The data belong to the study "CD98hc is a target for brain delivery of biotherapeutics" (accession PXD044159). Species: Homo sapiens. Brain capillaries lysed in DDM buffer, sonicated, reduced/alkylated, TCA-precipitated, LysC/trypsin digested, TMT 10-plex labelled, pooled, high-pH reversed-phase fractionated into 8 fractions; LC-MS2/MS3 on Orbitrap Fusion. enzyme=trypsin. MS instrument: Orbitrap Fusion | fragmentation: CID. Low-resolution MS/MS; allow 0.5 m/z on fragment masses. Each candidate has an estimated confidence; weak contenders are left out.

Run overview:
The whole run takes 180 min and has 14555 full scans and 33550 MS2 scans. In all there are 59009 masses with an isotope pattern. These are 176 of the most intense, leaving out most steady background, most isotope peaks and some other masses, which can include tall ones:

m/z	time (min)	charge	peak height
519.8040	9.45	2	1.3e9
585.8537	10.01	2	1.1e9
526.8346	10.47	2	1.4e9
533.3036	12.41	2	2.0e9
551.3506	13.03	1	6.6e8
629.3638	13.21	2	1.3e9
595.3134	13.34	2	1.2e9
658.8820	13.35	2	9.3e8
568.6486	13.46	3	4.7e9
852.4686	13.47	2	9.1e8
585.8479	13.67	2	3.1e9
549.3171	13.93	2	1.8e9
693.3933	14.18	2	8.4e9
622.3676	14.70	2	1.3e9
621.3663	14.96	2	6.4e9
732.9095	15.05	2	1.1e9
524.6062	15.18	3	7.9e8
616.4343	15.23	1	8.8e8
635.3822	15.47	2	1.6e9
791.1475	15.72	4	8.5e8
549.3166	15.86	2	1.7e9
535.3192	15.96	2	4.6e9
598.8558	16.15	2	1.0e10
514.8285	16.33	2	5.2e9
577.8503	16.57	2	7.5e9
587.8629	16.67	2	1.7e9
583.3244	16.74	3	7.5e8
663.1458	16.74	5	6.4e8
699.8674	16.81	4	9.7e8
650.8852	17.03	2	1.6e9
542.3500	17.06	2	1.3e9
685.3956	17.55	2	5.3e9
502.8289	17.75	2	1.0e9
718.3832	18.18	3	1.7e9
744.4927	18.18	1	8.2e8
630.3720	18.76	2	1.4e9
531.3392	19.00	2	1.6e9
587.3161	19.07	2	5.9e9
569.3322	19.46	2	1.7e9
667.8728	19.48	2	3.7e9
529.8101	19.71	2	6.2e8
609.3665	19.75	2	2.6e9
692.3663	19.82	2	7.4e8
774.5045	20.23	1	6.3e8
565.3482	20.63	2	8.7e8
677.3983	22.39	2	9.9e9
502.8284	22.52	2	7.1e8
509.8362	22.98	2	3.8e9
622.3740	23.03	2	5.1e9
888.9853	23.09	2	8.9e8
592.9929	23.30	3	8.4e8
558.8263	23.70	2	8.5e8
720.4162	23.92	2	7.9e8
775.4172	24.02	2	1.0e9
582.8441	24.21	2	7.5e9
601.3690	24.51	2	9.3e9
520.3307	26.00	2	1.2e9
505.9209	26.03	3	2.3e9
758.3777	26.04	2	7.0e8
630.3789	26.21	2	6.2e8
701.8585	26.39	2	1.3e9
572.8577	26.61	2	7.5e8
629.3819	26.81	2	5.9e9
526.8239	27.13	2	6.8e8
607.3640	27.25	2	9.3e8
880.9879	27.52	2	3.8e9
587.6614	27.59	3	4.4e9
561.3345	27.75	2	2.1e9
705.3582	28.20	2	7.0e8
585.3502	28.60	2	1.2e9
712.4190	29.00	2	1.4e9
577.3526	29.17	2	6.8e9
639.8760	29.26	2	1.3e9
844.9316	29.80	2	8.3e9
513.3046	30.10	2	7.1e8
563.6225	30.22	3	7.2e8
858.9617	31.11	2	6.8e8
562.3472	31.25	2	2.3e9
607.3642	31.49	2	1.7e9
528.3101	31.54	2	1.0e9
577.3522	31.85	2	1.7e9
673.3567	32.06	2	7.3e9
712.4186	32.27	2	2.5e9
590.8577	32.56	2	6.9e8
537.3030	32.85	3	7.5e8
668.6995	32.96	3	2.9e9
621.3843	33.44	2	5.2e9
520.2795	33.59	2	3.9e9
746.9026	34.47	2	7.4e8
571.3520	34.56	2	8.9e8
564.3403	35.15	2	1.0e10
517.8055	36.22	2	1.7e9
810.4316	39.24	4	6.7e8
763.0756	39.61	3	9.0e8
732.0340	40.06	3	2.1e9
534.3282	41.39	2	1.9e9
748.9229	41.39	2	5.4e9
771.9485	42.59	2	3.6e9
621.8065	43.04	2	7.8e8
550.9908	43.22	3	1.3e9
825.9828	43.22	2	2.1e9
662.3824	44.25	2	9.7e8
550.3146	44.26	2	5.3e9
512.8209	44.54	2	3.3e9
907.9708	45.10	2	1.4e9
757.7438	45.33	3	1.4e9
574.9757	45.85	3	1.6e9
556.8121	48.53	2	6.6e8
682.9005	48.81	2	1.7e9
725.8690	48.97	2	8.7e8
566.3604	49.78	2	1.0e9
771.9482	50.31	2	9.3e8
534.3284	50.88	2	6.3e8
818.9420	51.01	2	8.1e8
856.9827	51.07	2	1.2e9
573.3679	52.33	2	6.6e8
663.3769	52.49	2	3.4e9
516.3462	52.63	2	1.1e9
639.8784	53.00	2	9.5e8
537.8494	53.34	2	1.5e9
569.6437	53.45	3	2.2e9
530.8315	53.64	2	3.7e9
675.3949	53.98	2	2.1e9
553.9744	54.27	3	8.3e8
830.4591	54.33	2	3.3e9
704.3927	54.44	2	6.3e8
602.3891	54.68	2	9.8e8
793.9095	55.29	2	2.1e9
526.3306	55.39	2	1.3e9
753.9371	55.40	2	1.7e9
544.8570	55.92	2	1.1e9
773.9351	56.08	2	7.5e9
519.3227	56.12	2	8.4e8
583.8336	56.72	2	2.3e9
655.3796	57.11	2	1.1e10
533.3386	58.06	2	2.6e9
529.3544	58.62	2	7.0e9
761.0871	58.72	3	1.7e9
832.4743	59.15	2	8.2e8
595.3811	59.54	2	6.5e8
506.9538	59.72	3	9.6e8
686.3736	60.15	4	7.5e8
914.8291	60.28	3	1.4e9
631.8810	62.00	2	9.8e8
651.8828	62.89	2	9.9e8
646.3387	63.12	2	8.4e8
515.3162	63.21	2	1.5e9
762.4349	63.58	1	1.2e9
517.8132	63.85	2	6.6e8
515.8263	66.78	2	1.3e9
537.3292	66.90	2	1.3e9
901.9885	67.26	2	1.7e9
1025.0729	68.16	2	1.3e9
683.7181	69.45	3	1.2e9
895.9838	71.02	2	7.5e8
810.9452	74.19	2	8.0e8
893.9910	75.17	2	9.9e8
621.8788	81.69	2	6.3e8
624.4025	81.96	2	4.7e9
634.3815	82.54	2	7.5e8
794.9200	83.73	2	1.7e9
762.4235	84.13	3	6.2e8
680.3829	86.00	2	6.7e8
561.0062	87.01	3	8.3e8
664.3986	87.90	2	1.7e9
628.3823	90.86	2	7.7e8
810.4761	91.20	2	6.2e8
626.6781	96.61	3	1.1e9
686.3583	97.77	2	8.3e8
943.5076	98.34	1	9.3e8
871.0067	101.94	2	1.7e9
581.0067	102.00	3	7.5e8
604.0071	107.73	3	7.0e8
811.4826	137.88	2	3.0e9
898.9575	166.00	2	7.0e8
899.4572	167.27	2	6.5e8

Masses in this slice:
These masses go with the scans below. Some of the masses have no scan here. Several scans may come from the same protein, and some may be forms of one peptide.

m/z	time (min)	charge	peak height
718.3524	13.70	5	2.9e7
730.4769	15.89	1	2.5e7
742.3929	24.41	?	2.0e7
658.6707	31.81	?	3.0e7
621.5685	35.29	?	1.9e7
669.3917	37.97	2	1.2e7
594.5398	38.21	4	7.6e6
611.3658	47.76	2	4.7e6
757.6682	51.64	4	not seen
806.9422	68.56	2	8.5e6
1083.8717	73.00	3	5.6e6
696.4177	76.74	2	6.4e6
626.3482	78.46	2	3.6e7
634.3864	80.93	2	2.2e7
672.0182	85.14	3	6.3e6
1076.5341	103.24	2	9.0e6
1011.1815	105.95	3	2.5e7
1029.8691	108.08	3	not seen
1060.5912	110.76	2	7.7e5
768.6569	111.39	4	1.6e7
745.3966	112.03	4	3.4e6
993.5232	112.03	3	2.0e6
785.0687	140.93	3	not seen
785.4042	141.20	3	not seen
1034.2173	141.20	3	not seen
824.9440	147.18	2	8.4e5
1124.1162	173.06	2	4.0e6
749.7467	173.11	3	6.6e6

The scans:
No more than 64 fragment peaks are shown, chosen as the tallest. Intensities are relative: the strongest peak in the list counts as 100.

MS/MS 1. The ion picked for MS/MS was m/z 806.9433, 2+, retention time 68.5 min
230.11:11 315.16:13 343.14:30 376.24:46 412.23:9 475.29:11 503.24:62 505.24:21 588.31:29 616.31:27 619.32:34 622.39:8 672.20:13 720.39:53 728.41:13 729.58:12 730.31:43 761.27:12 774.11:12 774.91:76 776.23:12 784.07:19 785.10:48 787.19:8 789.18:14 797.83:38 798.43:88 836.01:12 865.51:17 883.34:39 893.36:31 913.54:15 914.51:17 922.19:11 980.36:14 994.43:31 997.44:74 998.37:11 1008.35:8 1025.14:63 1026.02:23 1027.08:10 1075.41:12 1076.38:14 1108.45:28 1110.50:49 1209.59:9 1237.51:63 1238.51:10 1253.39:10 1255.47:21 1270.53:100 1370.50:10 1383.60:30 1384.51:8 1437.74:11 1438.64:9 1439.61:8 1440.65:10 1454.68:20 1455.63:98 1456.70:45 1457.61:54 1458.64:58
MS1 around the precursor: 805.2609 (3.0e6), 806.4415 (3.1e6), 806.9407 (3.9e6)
Rank 1: (tmt)-LC(cam)INYTNEK(tmt)
Confidence: confident
Fragment ions: y1 at 376.24, y2 at 505.24, y3 at 619.32, y4 at 720.39, y5 at 883.34, y6 at 997.44, y7 at 1110.50, y8 at 1270.53, b1 at 343.14, b2 at 503.24, b3 at 616.31, b4 at 730.31, b5 at 893.36, b6 at 994.43, b7 at 1108.45, b8 at 1237.51, y6-NH3 at 980.36, a1 at 315.16, a2 at 475.29, a3 at 588.31, prec-H2O++ at 797.83, y6 isotope at 998.37, b8 isotope at 1238.51

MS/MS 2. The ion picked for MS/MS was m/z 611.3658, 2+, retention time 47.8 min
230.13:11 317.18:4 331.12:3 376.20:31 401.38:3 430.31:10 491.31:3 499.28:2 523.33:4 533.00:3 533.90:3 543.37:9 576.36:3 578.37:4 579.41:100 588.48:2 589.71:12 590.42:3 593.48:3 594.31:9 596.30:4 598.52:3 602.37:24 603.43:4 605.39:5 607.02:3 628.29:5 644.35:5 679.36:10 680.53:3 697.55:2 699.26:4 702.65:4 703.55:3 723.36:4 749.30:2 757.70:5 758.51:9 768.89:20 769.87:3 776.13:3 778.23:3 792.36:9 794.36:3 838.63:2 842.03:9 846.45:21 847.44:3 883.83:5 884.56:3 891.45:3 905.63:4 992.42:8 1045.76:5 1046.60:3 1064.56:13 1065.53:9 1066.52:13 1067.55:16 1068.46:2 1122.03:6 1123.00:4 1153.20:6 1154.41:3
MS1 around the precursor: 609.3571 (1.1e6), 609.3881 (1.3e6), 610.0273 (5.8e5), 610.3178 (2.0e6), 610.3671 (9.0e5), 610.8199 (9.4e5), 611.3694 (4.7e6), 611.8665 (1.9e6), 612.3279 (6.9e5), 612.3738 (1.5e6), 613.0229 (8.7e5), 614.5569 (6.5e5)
Rank 1: (tmt)-TPAEFAK(tmt)
Confidence: probable
Fragment ions: y1 at 376.20, y3 at 594.31, y4 at 723.36, y5 at 794.36, y6 at 891.45, b1 at 331.12, b3 at 499.28, b4 at 628.29, b6 at 846.45, y2-NH3 at 430.31, y3-H2O at 576.36, prec-H2O++ at 602.37, b6 isotope at 847.44

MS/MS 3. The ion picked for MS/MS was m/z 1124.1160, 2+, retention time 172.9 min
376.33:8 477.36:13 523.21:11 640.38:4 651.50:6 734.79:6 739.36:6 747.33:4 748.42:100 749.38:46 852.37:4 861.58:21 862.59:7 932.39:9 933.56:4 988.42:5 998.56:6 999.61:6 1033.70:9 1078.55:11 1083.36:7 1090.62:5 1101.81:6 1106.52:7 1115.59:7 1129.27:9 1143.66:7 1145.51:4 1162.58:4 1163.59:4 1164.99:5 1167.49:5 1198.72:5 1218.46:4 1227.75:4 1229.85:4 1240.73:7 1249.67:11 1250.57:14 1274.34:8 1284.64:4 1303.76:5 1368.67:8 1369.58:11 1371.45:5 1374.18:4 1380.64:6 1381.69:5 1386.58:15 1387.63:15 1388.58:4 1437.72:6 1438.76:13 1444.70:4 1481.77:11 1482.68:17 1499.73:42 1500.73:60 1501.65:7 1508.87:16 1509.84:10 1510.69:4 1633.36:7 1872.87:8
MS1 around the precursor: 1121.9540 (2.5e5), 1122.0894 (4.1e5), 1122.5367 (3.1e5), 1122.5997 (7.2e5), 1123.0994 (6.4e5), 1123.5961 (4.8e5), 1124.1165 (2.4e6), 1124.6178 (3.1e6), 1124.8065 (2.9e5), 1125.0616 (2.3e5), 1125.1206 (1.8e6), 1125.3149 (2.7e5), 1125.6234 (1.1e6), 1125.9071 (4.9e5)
Rank 1: IIGLDQVAGMSETALPGAFK(tmt)
Confidence: confident
Fragment ions: y1 at 376.33, y2 at 523.21, y4 at 651.50, y5 at 748.42, y6 at 861.58, y7 at 932.39, y8 at 1033.70, y9 at 1162.58, y10 at 1249.67, y11 at 1380.64, y12 at 1437.72, y13 at 1508.87, b6 at 640.38, b7 at 739.36, b10 at 998.56, b14 at 1386.58, b15 at 1499.73, y9-NH3 at 1145.51, b14-H2O at 1368.67, b14-NH3 at 1369.58, b15-H2O at 1481.77, b15-NH3 at 1482.68, y5 isotope at 749.38, y6 isotope at 862.59, y7 isotope at 933.56, y11 isotope at 1381.69, b14 isotope at 1387.63, y13 isotope at 1509.84

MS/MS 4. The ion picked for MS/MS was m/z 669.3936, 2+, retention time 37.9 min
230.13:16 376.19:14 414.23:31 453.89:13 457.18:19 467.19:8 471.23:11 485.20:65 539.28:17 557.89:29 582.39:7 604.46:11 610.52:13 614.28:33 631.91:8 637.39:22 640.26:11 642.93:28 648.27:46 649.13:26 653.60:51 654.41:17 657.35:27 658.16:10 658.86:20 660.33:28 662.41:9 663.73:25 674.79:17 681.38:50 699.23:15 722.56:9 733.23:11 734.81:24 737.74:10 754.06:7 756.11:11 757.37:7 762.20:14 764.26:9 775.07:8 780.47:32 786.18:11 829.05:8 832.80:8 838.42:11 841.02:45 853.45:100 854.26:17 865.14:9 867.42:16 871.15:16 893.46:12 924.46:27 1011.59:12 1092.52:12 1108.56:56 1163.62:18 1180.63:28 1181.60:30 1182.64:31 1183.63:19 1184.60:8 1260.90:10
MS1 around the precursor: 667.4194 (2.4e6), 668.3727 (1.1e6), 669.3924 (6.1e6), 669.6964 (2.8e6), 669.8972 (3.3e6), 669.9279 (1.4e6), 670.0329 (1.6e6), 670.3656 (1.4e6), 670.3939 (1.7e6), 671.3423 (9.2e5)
Rank 1: (tmt)-PSAPVVSGPAAR
Confidence: confident
Fragment ions: y5 at 471.23, y7 at 657.35, y9 at 853.45, y11 at 1011.59, b3 at 485.20, b4 at 582.39, b5 at 681.38, b6 at 780.47, b7 at 867.42, b10 at 1092.52, b11 at 1163.62, y7-NH3 at 640.26, b3-H2O at 467.19, a3 at 457.18, y4 or b2 at 414.23, y10 or b8 at 924.46, prec-H2O++ at 660.33, y7 isotope at 658.16, y9 isotope at 854.26

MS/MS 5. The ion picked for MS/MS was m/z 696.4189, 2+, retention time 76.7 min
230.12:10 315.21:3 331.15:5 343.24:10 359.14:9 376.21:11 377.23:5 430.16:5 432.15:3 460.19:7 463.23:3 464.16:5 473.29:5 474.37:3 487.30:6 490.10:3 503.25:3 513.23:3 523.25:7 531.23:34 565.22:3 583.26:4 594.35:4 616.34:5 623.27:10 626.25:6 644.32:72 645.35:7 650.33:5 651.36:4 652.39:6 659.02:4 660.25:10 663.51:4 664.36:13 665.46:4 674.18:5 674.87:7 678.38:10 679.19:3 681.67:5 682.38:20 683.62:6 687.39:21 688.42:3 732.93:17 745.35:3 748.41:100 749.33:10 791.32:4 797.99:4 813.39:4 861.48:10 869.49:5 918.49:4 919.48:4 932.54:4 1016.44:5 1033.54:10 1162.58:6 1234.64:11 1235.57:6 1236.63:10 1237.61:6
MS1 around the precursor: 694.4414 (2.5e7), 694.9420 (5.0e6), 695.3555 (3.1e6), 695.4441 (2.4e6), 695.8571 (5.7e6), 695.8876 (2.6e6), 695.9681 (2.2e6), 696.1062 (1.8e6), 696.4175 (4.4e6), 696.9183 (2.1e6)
Against scan 3, this peptide measures about 855.39 Da lighter. Recurring here: scan 3's y1, y2, y5, y6, y7 and y8. Moved by the same mass: that scan's b14 to 531.23 (b3 here), b15 to 644.32 (b4 here).
Rank 1: (tmt)-ETALPGAFK(tmt)
Confidence: confident
Fragment ions: y1 at 376.21, y2 at 523.25, y3 at 594.35, y5 at 748.41, y6 at 861.48, y7 at 932.54, y8 at 1033.54, b1 at 359.14, b2 at 460.19, b3 at 531.23, b4 at 644.32, b7 at 869.49, b8 at 1016.44, b3-H2O at 513.23, b4-H2O at 626.25, a1 at 331.15, a2 at 432.15, a3 at 503.25, a4 at 616.34, prec-H2O++ at 687.39, b4 isotope at 645.35, y5 isotope at 749.33

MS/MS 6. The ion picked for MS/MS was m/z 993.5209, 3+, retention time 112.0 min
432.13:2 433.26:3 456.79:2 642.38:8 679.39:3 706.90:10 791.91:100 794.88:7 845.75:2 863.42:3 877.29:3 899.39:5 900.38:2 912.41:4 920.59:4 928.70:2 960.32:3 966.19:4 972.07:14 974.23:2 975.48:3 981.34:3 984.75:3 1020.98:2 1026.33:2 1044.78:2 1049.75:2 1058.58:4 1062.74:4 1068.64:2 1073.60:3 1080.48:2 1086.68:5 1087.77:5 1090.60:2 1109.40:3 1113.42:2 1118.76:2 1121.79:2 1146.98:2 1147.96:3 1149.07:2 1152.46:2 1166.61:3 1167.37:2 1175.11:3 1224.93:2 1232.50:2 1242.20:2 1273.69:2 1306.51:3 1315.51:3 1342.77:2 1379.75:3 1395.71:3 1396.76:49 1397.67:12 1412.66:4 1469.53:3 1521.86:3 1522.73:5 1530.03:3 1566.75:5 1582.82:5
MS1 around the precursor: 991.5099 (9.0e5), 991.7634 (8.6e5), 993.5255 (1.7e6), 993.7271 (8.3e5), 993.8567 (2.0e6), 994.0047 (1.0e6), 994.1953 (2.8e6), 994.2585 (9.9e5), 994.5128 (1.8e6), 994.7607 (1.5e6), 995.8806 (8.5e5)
Rank 1: (tmt)-GDIGIGIAGENGLP(ox)GPP(ox)GPQGPP(ox)GYGK(tmt)
Confidence: unlikely
Fragment ions: y2 at 433.26, y6 at 863.42, y7 at 920.59, y12 at 1412.66, y12++ at 706.90, y14 at 1582.82, y14++ at 791.91, y20++ at 1062.74, y24++ at 1232.50, b13 at 1396.76, b15 at 1566.75, b21++ at 1058.58, b25++ at 1273.69, y12-NH3 at 1395.71, b13 isotope at 1397.67

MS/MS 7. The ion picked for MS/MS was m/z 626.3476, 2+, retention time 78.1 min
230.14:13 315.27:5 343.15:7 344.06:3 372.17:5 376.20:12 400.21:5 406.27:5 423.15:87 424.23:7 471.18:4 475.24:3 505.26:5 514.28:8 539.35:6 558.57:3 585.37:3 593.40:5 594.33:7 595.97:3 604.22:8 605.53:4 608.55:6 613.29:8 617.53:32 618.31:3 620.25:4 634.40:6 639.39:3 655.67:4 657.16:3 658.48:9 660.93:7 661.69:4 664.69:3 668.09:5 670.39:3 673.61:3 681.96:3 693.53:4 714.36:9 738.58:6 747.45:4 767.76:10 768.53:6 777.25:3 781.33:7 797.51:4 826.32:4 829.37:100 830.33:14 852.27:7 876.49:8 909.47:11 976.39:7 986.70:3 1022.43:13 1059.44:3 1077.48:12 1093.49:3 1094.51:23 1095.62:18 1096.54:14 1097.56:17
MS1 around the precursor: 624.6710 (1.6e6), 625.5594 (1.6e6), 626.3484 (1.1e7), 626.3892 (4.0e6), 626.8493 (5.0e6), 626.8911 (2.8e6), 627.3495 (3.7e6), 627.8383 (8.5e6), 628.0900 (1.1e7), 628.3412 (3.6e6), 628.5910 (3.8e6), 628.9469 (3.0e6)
Rank 1: (tmt)-GINVTDFTR
Confidence: confident
Fragment ions: y3 at 423.15, y7 at 852.27, b2 at 400.21, b3 at 514.28, b4 at 613.29, b5 at 714.36, b6 at 829.37, b7 at 976.39, b8 at 1077.48, b8-H2O at 1059.44, a2 at 372.17, a4 at 585.37, prec-H2O++ at 617.53, y3 isotope at 424.23, b6 isotope at 830.33

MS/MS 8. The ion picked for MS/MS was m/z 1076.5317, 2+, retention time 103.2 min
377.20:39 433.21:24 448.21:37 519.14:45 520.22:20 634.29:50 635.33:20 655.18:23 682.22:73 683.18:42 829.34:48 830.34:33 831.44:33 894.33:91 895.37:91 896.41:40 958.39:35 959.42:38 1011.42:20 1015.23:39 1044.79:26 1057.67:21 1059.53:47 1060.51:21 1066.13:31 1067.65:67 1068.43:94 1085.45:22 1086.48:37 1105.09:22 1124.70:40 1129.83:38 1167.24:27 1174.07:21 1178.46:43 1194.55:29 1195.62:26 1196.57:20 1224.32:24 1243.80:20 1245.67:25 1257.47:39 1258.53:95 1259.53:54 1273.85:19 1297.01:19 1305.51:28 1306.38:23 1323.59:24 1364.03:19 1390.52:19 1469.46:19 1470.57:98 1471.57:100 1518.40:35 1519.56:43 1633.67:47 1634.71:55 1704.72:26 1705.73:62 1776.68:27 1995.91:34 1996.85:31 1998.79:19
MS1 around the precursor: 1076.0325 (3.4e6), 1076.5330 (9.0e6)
Rank 1: (tmt)-FAAYFQ(deam)QGDMESNGK(tmt)
Confidence: possible
Next best: (tmt)-FAAYFQQGDMESN(deam)GK(tmt) [unlikely]; (tmt)-FAAYFQQ(deam)GDMESNGK(tmt) [unlikely]
The doubt is over which residue is modified.
Fragment ions for the leading candidate: y2 at 433.21, y4 at 634.29, y6 at 894.33, y9 at 1194.55, y10 at 1323.59, y11 at 1470.57, y12 at 1633.67, y13 at 1704.72, b1 at 377.20, b2 at 448.21, b3 at 519.14, b4 at 682.22, b5 at 829.34, b6 at 958.39, b7 at 1086.48, b9 at 1258.53, b14 at 1776.68, y10-H2O at 1305.51, prec-H2O++ at 1067.65, b3 isotope at 520.22, y4 isotope at 635.33, b4 isotope at 683.18, y9 isotope at 1195.62, b9 isotope at 1259.53, y10-H2O isotope at 1306.38, y11 isotope at 1471.57, y12 isotope at 1634.71

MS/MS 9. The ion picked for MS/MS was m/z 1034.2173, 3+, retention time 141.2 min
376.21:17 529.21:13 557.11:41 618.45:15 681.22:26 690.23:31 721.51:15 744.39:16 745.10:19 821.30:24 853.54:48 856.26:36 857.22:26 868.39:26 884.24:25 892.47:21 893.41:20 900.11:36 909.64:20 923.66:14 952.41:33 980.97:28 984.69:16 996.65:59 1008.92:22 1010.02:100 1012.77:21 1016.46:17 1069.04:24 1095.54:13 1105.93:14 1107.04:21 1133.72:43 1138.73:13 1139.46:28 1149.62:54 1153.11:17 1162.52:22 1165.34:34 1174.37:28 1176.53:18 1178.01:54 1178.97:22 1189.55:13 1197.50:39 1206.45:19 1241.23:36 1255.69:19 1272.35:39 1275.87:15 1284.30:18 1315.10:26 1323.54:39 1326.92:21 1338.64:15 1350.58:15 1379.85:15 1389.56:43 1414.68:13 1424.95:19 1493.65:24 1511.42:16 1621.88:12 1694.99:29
Rank 1: not identified

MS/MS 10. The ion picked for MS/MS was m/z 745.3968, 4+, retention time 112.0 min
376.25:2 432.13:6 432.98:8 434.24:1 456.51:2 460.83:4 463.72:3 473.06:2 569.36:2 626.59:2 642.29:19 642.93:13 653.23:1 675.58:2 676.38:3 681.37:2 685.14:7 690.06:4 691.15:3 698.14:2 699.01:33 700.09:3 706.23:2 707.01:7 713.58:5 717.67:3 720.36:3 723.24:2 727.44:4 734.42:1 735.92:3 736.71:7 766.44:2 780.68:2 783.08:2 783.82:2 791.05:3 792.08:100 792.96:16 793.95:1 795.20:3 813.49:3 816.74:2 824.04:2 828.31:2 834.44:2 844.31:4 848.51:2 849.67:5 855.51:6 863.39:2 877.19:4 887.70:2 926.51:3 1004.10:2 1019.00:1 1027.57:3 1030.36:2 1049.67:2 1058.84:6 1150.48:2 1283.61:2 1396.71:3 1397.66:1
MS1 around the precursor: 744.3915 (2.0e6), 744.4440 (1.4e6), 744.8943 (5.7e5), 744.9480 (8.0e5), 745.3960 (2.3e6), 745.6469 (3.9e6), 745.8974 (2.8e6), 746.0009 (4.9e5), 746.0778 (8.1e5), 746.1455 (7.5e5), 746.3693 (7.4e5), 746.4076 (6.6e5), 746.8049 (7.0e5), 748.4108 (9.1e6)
Rank 1: (tmt)-GDIGIGIAGENGLP(ox)GPP(ox)GPQGPP(ox)GYGK(tmt)
Confidence: unlikely
Fragment ions: y2 at 432.98, y6++ at 432.13, y7++ at 460.83, y14++ at 792.08, y15++ at 848.51, b5 at 685.14, b7 at 855.51, b8 at 926.51, b12++ at 642.29, b13 at 1396.71, b13++ at 699.01, b15++ at 783.82, b13 isotope at 1397.66

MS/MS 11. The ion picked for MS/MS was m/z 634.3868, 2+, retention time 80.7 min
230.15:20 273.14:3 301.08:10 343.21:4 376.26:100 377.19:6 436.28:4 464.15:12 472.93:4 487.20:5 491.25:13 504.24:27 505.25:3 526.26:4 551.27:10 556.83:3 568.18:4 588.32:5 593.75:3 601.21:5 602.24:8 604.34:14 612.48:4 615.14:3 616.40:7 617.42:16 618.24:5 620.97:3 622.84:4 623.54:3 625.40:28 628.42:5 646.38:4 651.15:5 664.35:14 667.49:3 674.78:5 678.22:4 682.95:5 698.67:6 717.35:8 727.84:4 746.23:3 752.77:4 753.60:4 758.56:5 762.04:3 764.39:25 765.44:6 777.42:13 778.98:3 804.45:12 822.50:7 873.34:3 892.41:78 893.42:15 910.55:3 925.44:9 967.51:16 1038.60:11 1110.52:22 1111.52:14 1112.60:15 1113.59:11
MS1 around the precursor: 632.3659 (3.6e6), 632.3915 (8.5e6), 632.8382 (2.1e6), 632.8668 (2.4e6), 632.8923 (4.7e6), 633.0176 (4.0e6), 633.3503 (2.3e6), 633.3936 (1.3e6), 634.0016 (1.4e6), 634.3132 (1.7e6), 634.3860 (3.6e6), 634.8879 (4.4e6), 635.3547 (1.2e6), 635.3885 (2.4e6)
Rank 1: (tmt)-AYSLLDK(tmt)
Confidence: confident
Fragment ions: y1 at 376.26, y2 at 491.25, y3 at 604.34, y4 at 717.35, y5 at 804.45, y6 at 967.51, b1 at 301.08, b2 at 464.15, b3 at 551.27, b4 at 664.35, b5 at 777.42, b6 at 892.41, b4-H2O at 646.38, a1 at 273.14, a2 at 436.28, prec-H2O++ at 625.40, y1 isotope at 377.19, b6 isotope at 893.42

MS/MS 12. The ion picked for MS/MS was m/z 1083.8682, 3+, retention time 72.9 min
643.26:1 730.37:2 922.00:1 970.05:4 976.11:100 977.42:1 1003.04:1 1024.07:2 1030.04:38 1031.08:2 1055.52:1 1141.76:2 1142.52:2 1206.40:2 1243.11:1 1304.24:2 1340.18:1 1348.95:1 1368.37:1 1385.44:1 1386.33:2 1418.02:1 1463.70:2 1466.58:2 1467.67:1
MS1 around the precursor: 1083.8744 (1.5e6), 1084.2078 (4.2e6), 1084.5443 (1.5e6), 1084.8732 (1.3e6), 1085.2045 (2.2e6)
Rank 1: no confident match

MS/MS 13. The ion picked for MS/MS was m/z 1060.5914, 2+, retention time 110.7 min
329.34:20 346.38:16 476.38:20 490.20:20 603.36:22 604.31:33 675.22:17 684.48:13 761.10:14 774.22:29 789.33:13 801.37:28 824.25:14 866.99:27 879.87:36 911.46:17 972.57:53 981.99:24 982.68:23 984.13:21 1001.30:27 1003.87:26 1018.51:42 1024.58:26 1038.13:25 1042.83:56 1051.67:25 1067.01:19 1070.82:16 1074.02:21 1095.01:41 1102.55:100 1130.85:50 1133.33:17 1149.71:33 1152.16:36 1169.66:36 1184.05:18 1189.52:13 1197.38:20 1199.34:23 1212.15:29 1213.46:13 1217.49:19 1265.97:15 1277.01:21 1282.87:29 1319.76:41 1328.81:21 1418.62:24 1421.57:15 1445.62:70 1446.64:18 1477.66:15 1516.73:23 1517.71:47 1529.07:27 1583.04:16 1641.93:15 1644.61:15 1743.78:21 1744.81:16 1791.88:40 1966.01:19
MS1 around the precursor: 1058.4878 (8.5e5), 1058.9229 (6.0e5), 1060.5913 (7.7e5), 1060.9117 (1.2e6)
Rank 1: (tmt)-VFQANNDATEVVLNK(tmt)
Confidence: confident
Fragment ions: y2 at 490.20, y3 at 603.36, y5 at 801.37, y8 at 1102.55, y9 at 1217.49, y11 at 1445.62, y12 at 1516.73, y13 at 1644.61, y14 at 1791.88, b1 at 329.34, b2 at 476.38, b3 at 604.31, b4 at 675.22, b5 at 789.33, b7 at 1018.51, b10 at 1319.76, b11 at 1418.62, b12 at 1517.71, y4-H2O at 684.48, b7-NH3 at 1001.30, prec-H2O++ at 1051.67, y11 isotope at 1446.64

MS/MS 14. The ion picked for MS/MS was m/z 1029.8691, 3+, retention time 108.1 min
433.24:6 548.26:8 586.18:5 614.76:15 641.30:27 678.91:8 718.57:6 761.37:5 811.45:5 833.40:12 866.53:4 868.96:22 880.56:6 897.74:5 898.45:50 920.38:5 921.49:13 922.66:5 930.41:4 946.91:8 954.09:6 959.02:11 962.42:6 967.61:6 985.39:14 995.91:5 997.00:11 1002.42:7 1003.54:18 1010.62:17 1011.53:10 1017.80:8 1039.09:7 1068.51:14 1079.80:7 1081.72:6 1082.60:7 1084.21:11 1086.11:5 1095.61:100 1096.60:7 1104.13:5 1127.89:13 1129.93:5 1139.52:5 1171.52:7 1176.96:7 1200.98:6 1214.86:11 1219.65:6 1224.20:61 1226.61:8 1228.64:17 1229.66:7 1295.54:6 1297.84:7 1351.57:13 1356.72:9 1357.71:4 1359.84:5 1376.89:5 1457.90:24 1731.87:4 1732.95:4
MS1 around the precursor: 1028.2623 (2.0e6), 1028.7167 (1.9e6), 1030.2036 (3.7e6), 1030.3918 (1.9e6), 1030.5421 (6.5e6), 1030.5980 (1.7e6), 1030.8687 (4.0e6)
Rank 1: (tmt)-GPSGLP(ox)GSP(ox)GP(ox)P(ox)GPP(ox)GIQGPAGLDGLDGK(tmt)
Confidence: likely
Fragment ions: y2 at 433.24, y3 at 548.26, y6 at 833.40, y8 at 1003.54, y10 at 1171.52, y11 at 1228.64, y11++ at 614.76, y12 at 1356.72, y12++ at 678.91, y16++ at 868.96, y17++ at 897.74, y18++ at 954.09, y19++ at 1010.62, y20++ at 1039.09, y21++ at 1095.61, y22++ at 1139.52, y24++ at 1224.20, b5 at 641.30, b7 at 811.45, b8 at 898.45, b10 at 1068.51, b13 at 1351.57, b17 at 1731.87, b17++ at 866.53, b18++ at 930.41, b19++ at 959.02, b23++ at 1127.89, b18-H2O++ at 921.49, y11 isotope at 1229.66, y12 isotope at 1357.71, b17 isotope at 1732.95

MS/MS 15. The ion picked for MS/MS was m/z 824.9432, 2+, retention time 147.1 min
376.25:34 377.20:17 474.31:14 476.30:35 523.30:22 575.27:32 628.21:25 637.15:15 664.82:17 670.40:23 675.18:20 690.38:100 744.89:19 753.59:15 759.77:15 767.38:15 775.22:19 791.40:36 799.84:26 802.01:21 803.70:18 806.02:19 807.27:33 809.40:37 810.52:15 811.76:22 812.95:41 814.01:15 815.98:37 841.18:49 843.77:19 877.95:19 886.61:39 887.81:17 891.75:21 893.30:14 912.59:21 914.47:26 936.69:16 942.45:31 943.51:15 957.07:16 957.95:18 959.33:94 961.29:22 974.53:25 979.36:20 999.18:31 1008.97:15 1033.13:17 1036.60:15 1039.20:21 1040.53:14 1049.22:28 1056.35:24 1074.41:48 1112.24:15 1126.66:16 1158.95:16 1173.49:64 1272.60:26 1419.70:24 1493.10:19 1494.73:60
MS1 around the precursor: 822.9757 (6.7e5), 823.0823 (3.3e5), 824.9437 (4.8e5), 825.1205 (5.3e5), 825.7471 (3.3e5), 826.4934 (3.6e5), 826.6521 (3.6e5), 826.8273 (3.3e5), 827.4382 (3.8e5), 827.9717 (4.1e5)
Rank 1: (tmt)-FVVDC(cam)EFFK(tmt)
Confidence: confident
Fragment ions: y1 at 376.25, y2 at 523.30, y3 at 670.40, y5 at 959.33, y6 at 1074.41, y7 at 1173.49, y8 at 1272.60, b1 at 377.20, b2 at 476.30, b3 at 575.27, b4 at 690.38, b6 at 979.36, y5-NH3 at 942.45, prec-H2O++ at 815.98, y5-NH3 isotope at 943.51

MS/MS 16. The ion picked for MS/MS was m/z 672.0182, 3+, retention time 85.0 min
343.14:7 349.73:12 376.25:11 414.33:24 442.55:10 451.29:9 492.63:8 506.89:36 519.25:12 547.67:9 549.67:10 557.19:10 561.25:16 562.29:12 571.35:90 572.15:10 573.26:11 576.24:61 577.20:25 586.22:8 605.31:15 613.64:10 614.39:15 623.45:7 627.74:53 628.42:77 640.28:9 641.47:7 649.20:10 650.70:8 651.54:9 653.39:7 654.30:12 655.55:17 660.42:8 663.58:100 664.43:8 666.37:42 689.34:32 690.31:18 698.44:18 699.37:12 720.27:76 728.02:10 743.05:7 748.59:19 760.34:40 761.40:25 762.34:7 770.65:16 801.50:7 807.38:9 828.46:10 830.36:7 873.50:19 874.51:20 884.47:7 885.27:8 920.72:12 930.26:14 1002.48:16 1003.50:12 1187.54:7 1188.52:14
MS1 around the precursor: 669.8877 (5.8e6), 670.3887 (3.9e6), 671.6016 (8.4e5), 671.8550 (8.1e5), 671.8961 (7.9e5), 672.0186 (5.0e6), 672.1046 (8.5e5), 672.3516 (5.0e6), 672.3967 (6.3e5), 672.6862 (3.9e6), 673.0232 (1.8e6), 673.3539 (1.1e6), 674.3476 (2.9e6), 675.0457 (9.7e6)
Rank 1: (tmt)-MTVHEGQELALGC(cam)LAR
Confidence: confident
Fragment ions: y4 at 519.25, y5 at 576.24, y6 at 689.34, y7 at 760.34, y8 at 873.50, y9 at 1002.48, y11 at 1187.54, b3 at 561.25, b4 at 698.44, b4++ at 349.73, b5++ at 414.33, b6 at 884.47, b7++ at 506.89, b8++ at 571.35, b9++ at 627.74, b10++ at 663.58, b11++ at 720.27, b12++ at 748.59, b13++ at 828.46, b15++ at 920.72, y9-H2O++ at 492.63, b10-H2O++ at 654.30, prec-H2O+++ at 666.37, y5 isotope at 577.20, y6 isotope at 690.31, y7 isotope at 761.40, y9 isotope at 1003.50

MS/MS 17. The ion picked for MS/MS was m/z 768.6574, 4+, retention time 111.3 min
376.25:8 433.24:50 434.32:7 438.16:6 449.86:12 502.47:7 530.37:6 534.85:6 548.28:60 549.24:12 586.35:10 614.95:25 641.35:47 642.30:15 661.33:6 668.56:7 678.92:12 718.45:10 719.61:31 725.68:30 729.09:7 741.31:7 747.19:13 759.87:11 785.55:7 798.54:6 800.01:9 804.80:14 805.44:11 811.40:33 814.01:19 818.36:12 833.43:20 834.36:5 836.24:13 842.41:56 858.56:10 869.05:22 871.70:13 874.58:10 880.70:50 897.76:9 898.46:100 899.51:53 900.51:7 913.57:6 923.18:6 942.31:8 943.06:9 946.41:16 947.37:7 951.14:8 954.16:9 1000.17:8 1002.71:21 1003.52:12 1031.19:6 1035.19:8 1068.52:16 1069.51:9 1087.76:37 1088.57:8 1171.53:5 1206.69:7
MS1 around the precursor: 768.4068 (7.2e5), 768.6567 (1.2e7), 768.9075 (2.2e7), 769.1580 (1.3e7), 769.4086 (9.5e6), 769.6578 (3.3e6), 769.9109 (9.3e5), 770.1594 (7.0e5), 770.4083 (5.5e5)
Rank 1: (tmt)-GPSGLP(ox)GSP(ox)GPP(ox)GPP(ox)GIQGPAGLDGLDGK(tmt)
Confidence: likely
Fragment ions: y1 at 376.25, y2 at 433.24, y3 at 548.28, y4 at 661.33, y5 at 718.45, y6 at 833.43, y7 at 946.41, y8 at 1003.52, y8++ at 502.47, y10 at 1171.53, y10++ at 586.35, y11++ at 614.95, y12++ at 678.92, y16++ at 869.05, y17++ at 897.76, y18++ at 954.16, y19++ at 1002.71, y20++ at 1031.19, y21++ at 1087.76, b5 at 641.35, b7 at 811.40, b8 at 898.46, b8++ at 449.86, b10 at 1068.52, b17++ at 858.56, b19++ at 951.14, b21++ at 1035.19, y3-H2O at 530.37, b18-H2O++ at 913.57, y2 isotope at 434.32, y3 isotope at 549.24, b5 isotope at 642.30, y6 isotope at 834.36, b8 isotope at 899.51, y7 isotope at 947.37, b10 isotope at 1069.51

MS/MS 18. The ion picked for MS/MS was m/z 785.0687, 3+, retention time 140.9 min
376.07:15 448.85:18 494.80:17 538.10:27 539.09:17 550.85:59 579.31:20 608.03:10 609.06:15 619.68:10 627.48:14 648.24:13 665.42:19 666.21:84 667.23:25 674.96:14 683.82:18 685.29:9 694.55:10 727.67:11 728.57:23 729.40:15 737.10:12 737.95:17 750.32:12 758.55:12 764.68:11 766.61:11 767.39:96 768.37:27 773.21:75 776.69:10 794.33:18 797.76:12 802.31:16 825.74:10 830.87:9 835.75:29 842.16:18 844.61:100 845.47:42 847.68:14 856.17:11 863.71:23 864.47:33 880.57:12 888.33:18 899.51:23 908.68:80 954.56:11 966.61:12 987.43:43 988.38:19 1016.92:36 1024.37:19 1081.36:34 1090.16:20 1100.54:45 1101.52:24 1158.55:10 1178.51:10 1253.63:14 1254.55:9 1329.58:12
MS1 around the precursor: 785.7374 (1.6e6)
Rank 1: (tmt)-GITNLC(cam)VIGGDGSLTGADTFR
Confidence: confident
Fragment ions: y4 at 538.10, y5 at 609.06, y6 at 666.21, y7 at 767.39, y10 at 1024.37, y13++ at 627.48, y14++ at 683.82, b6 at 888.33, b7 at 987.43, b8 at 1100.54, b8++ at 550.85, b10++ at 608.03, b11 at 1329.58, b11++ at 665.42, b14++ at 794.33, b15++ at 844.61, b17++ at 908.68, b19++ at 1016.92, b20++ at 1090.16, y6-H2O at 648.24, b17-H2O++ at 899.51, y6 isotope at 667.23, y7 isotope at 768.37, b7 isotope at 988.38, b8 isotope at 1101.52

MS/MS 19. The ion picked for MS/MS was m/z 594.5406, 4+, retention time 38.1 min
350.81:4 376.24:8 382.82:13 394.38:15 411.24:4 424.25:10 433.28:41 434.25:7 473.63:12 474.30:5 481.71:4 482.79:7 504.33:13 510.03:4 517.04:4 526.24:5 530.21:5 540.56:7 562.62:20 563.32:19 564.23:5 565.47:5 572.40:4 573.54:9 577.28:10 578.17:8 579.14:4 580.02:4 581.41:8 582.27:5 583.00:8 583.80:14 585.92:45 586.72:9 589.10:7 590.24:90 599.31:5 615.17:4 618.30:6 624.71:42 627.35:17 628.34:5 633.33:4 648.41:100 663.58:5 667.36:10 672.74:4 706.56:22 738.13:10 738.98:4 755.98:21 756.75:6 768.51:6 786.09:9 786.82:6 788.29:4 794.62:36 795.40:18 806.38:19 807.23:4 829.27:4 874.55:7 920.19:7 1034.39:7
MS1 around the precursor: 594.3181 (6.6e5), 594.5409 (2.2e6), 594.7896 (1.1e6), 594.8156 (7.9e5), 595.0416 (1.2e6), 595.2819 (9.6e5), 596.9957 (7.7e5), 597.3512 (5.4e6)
Rank 1: (tmt)-ATPQHTVSFTC(cam)ESHGFSPR
Confidence: confident
Fragment ions: y5 at 563.32, y7++ at 394.38, y12++ at 706.56, y13++ at 755.98, y13+++ at 504.33, y14++ at 806.38, y15+++ at 583.80, b4 at 627.35, b5++ at 382.82, b6++ at 433.28, b12++ at 794.62, b12-H2O++ at 786.09, prec-H2O++++ at 590.24, y5 isotope at 564.23, b4 isotope at 628.34

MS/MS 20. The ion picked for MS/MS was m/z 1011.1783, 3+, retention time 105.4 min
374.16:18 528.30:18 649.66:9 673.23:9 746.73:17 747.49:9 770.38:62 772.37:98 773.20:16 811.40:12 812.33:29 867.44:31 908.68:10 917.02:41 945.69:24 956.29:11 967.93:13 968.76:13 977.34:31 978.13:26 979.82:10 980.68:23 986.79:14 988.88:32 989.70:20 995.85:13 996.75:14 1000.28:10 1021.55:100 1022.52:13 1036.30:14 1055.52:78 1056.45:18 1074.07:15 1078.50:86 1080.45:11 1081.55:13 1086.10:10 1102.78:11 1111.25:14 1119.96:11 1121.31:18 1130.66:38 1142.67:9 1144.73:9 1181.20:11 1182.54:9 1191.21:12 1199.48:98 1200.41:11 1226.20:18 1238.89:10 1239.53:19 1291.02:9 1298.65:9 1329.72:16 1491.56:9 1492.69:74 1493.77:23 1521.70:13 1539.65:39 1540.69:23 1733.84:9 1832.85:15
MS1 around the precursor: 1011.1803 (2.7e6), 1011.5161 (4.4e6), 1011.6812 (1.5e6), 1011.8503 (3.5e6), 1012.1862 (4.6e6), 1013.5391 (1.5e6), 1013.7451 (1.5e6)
Rank 1: (tmt)-GSP(ox)GPP(ox)GPIGPP(ox)GFP(ox)GAVGSP(ox)GLP(ox)GLQGER
Confidence: unlikely
Fragment ions: y7 at 772.37, y10 at 1055.52, y10++ at 528.30, y11 at 1142.67, y12 at 1199.48, y13 at 1298.65, y16 at 1539.65, y16++ at 770.38, y20++ at 977.34, y23++ at 1111.25, y28++ at 1329.72, b2 at 374.16, b7 at 811.40, b9 at 1021.55, b10 at 1078.50, b14 at 1492.69, b17 at 1733.84, b17++ at 867.44, b18 at 1832.85, b18++ at 917.02, b19++ at 945.69, b20++ at 988.88, b22++ at 1074.07, b23++ at 1130.66, y12-NH3 at 1182.54, y16-H2O at 1521.70, y7 isotope at 773.20, b9 isotope at 1022.52, y10 isotope at 1056.45, y12 isotope at 1200.41, b14 isotope at 1493.77, y16 isotope at 1540.69

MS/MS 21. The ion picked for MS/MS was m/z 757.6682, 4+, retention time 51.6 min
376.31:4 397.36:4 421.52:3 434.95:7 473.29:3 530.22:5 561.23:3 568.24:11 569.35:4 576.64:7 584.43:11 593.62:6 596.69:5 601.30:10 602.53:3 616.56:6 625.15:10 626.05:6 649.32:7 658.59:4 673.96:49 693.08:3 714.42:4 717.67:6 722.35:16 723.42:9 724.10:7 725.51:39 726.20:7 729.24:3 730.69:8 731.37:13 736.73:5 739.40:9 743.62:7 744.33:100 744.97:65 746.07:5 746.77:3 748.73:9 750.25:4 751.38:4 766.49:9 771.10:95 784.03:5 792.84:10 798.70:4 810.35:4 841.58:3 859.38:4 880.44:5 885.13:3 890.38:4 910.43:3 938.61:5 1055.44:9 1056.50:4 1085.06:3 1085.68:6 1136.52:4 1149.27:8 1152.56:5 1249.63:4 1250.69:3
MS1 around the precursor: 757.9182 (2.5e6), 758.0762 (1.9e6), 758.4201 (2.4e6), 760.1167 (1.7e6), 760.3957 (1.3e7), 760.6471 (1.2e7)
Rank 1: (tmt)-TEEQGIPRPLHPPPPPPVQPPQHPR
Confidence: probable
Fragment ions: y6 at 731.37, y9 at 1055.44, y10 at 1152.56, y11 at 1249.63, y12++ at 673.96, y13++ at 722.35, y14++ at 771.10, b11++ at 744.33, b15++ at 938.61, b18++ at 1085.06, b19++ at 1149.27, b19+++ at 766.49, b12++ or b20-H2O+++ at 792.84, y9 isotope at 1056.50, y11 isotope at 1250.69

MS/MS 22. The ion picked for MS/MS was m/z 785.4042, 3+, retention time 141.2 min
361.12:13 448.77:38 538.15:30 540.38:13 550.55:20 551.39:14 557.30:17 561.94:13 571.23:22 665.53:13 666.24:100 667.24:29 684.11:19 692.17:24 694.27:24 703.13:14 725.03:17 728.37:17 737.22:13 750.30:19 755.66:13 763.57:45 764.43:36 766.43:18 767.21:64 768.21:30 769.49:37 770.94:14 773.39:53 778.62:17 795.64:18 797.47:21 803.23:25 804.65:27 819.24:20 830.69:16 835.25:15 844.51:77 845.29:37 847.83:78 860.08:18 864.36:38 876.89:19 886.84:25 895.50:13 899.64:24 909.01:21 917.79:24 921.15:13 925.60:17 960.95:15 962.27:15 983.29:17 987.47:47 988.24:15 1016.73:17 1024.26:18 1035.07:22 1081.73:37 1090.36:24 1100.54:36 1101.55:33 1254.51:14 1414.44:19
Rank 1: (tmt)-GITNLC(cam)VIGGDGSLTGADTFR at M+1
Confidence: likely
Fragment ions: y4 at 538.15, y6 at 666.24, y7 at 767.21, b5 at 728.37, b7 at 987.47, b8 at 1100.54, b11++ at 665.53, b12++ at 694.27, b13++ at 737.22, b15++ at 844.51, b19++ at 1016.73, y7-NH3 at 750.30, b17-H2O++ at 899.64, y6 isotope at 667.24, y7 isotope at 768.21

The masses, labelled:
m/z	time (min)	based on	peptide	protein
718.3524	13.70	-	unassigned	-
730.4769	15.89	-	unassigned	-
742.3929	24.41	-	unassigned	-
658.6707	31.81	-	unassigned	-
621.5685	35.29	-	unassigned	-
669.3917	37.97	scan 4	(tmt)-PSAPVVSGPAAR	SIRPA (or a close relative)
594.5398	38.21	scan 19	(tmt)-ATPQHTVSFTC(cam)ESHGFSPR	SIRPA (or a close relative)
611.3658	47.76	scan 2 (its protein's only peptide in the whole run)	(tmt)-TPAEFAK(tmt)	POLR3B (rests on one peptide)
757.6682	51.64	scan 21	(tmt)-TEEQGIPRPLHPPPPPPVQPPQHPR	ACIN1
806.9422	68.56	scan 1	(tmt)-LC(cam)INYTNEK(tmt)	MYH9 (or a close relative)
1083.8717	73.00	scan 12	unassigned	-
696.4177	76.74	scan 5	(tmt)-ETALPGAFK(tmt)	MYH9
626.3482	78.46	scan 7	(tmt)-GINVTDFTR	MYH9 (or a close relative)
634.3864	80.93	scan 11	(tmt)-AYSLLDK(tmt)	TBC1D4
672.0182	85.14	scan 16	(tmt)-MTVHEGQELALGC(cam)LAR	IGSF8
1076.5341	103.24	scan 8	(tmt)-FAAYFQ(deam)QGDMESNGK(tmt) (site uncertain)	GPI
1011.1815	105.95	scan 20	(tmt)-GSP(ox)GPP(ox)GPIGPP(ox)GFP(ox)GAVGSP(ox)GLP(ox)GLQGER (only a guess)	COL16A1, if the peptide is right
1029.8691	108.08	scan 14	(tmt)-GPSGLP(ox)GSP(ox)GP(ox)P(ox)GPP(ox)GIQGPAGLDGLDGK(tmt) (uncertain)	COL16A1, if the peptide is right
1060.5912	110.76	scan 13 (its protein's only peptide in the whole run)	(tmt)-VFQANNDATEVVLNK(tmt)	NRP2 (rests on one peptide)
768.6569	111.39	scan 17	(tmt)-GPSGLP(ox)GSP(ox)GPP(ox)GPP(ox)GIQGPAGLDGLDGK(tmt) (uncertain)	COL16A1, if the peptide is right
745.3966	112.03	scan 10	(tmt)-GDIGIGIAGENGLP(ox)GPP(ox)GPQGPP(ox)GYGK(tmt) (only a guess)	COL16A1, if the peptide is right
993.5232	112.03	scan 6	(tmt)-GDIGIGIAGENGLP(ox)GPP(ox)GPQGPP(ox)GYGK(tmt) (only a guess)	COL16A1, if the peptide is right
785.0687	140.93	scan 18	(tmt)-GITNLC(cam)VIGGDGSLTGADTFR	PFKM
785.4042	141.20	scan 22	(tmt)-GITNLC(cam)VIGGDGSLTGADTFR at M+1 (uncertain)	PFKM, if the peptide is right
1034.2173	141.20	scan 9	unassigned	-
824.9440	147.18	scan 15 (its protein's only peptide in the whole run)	(tmt)-FVVDC(cam)EFFK(tmt)	PGAP1 (rests on one peptide)
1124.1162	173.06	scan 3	IIGLDQVAGMSETALPGAFK(tmt)	MYH9
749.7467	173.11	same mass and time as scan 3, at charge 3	IIGLDQVAGMSETALPGAFK(tmt)	MYH9

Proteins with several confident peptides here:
- Scans 1, 3, 5 and 7: 4 peptides of Myosin-9 (MYH9, P35579). These scans cover residues 379-387, 467-475 and 618-637 of its 1960 residues. 2 of the peptides could also come from a close relative.
- Scans 4 and 19: 2 peptides of Tyrosine-protein phosphatase non-receptor type substrate 1 (SIRPA, P78324). These scans cover residues 148-178 of its 504 residues. Each could also come from a close relative.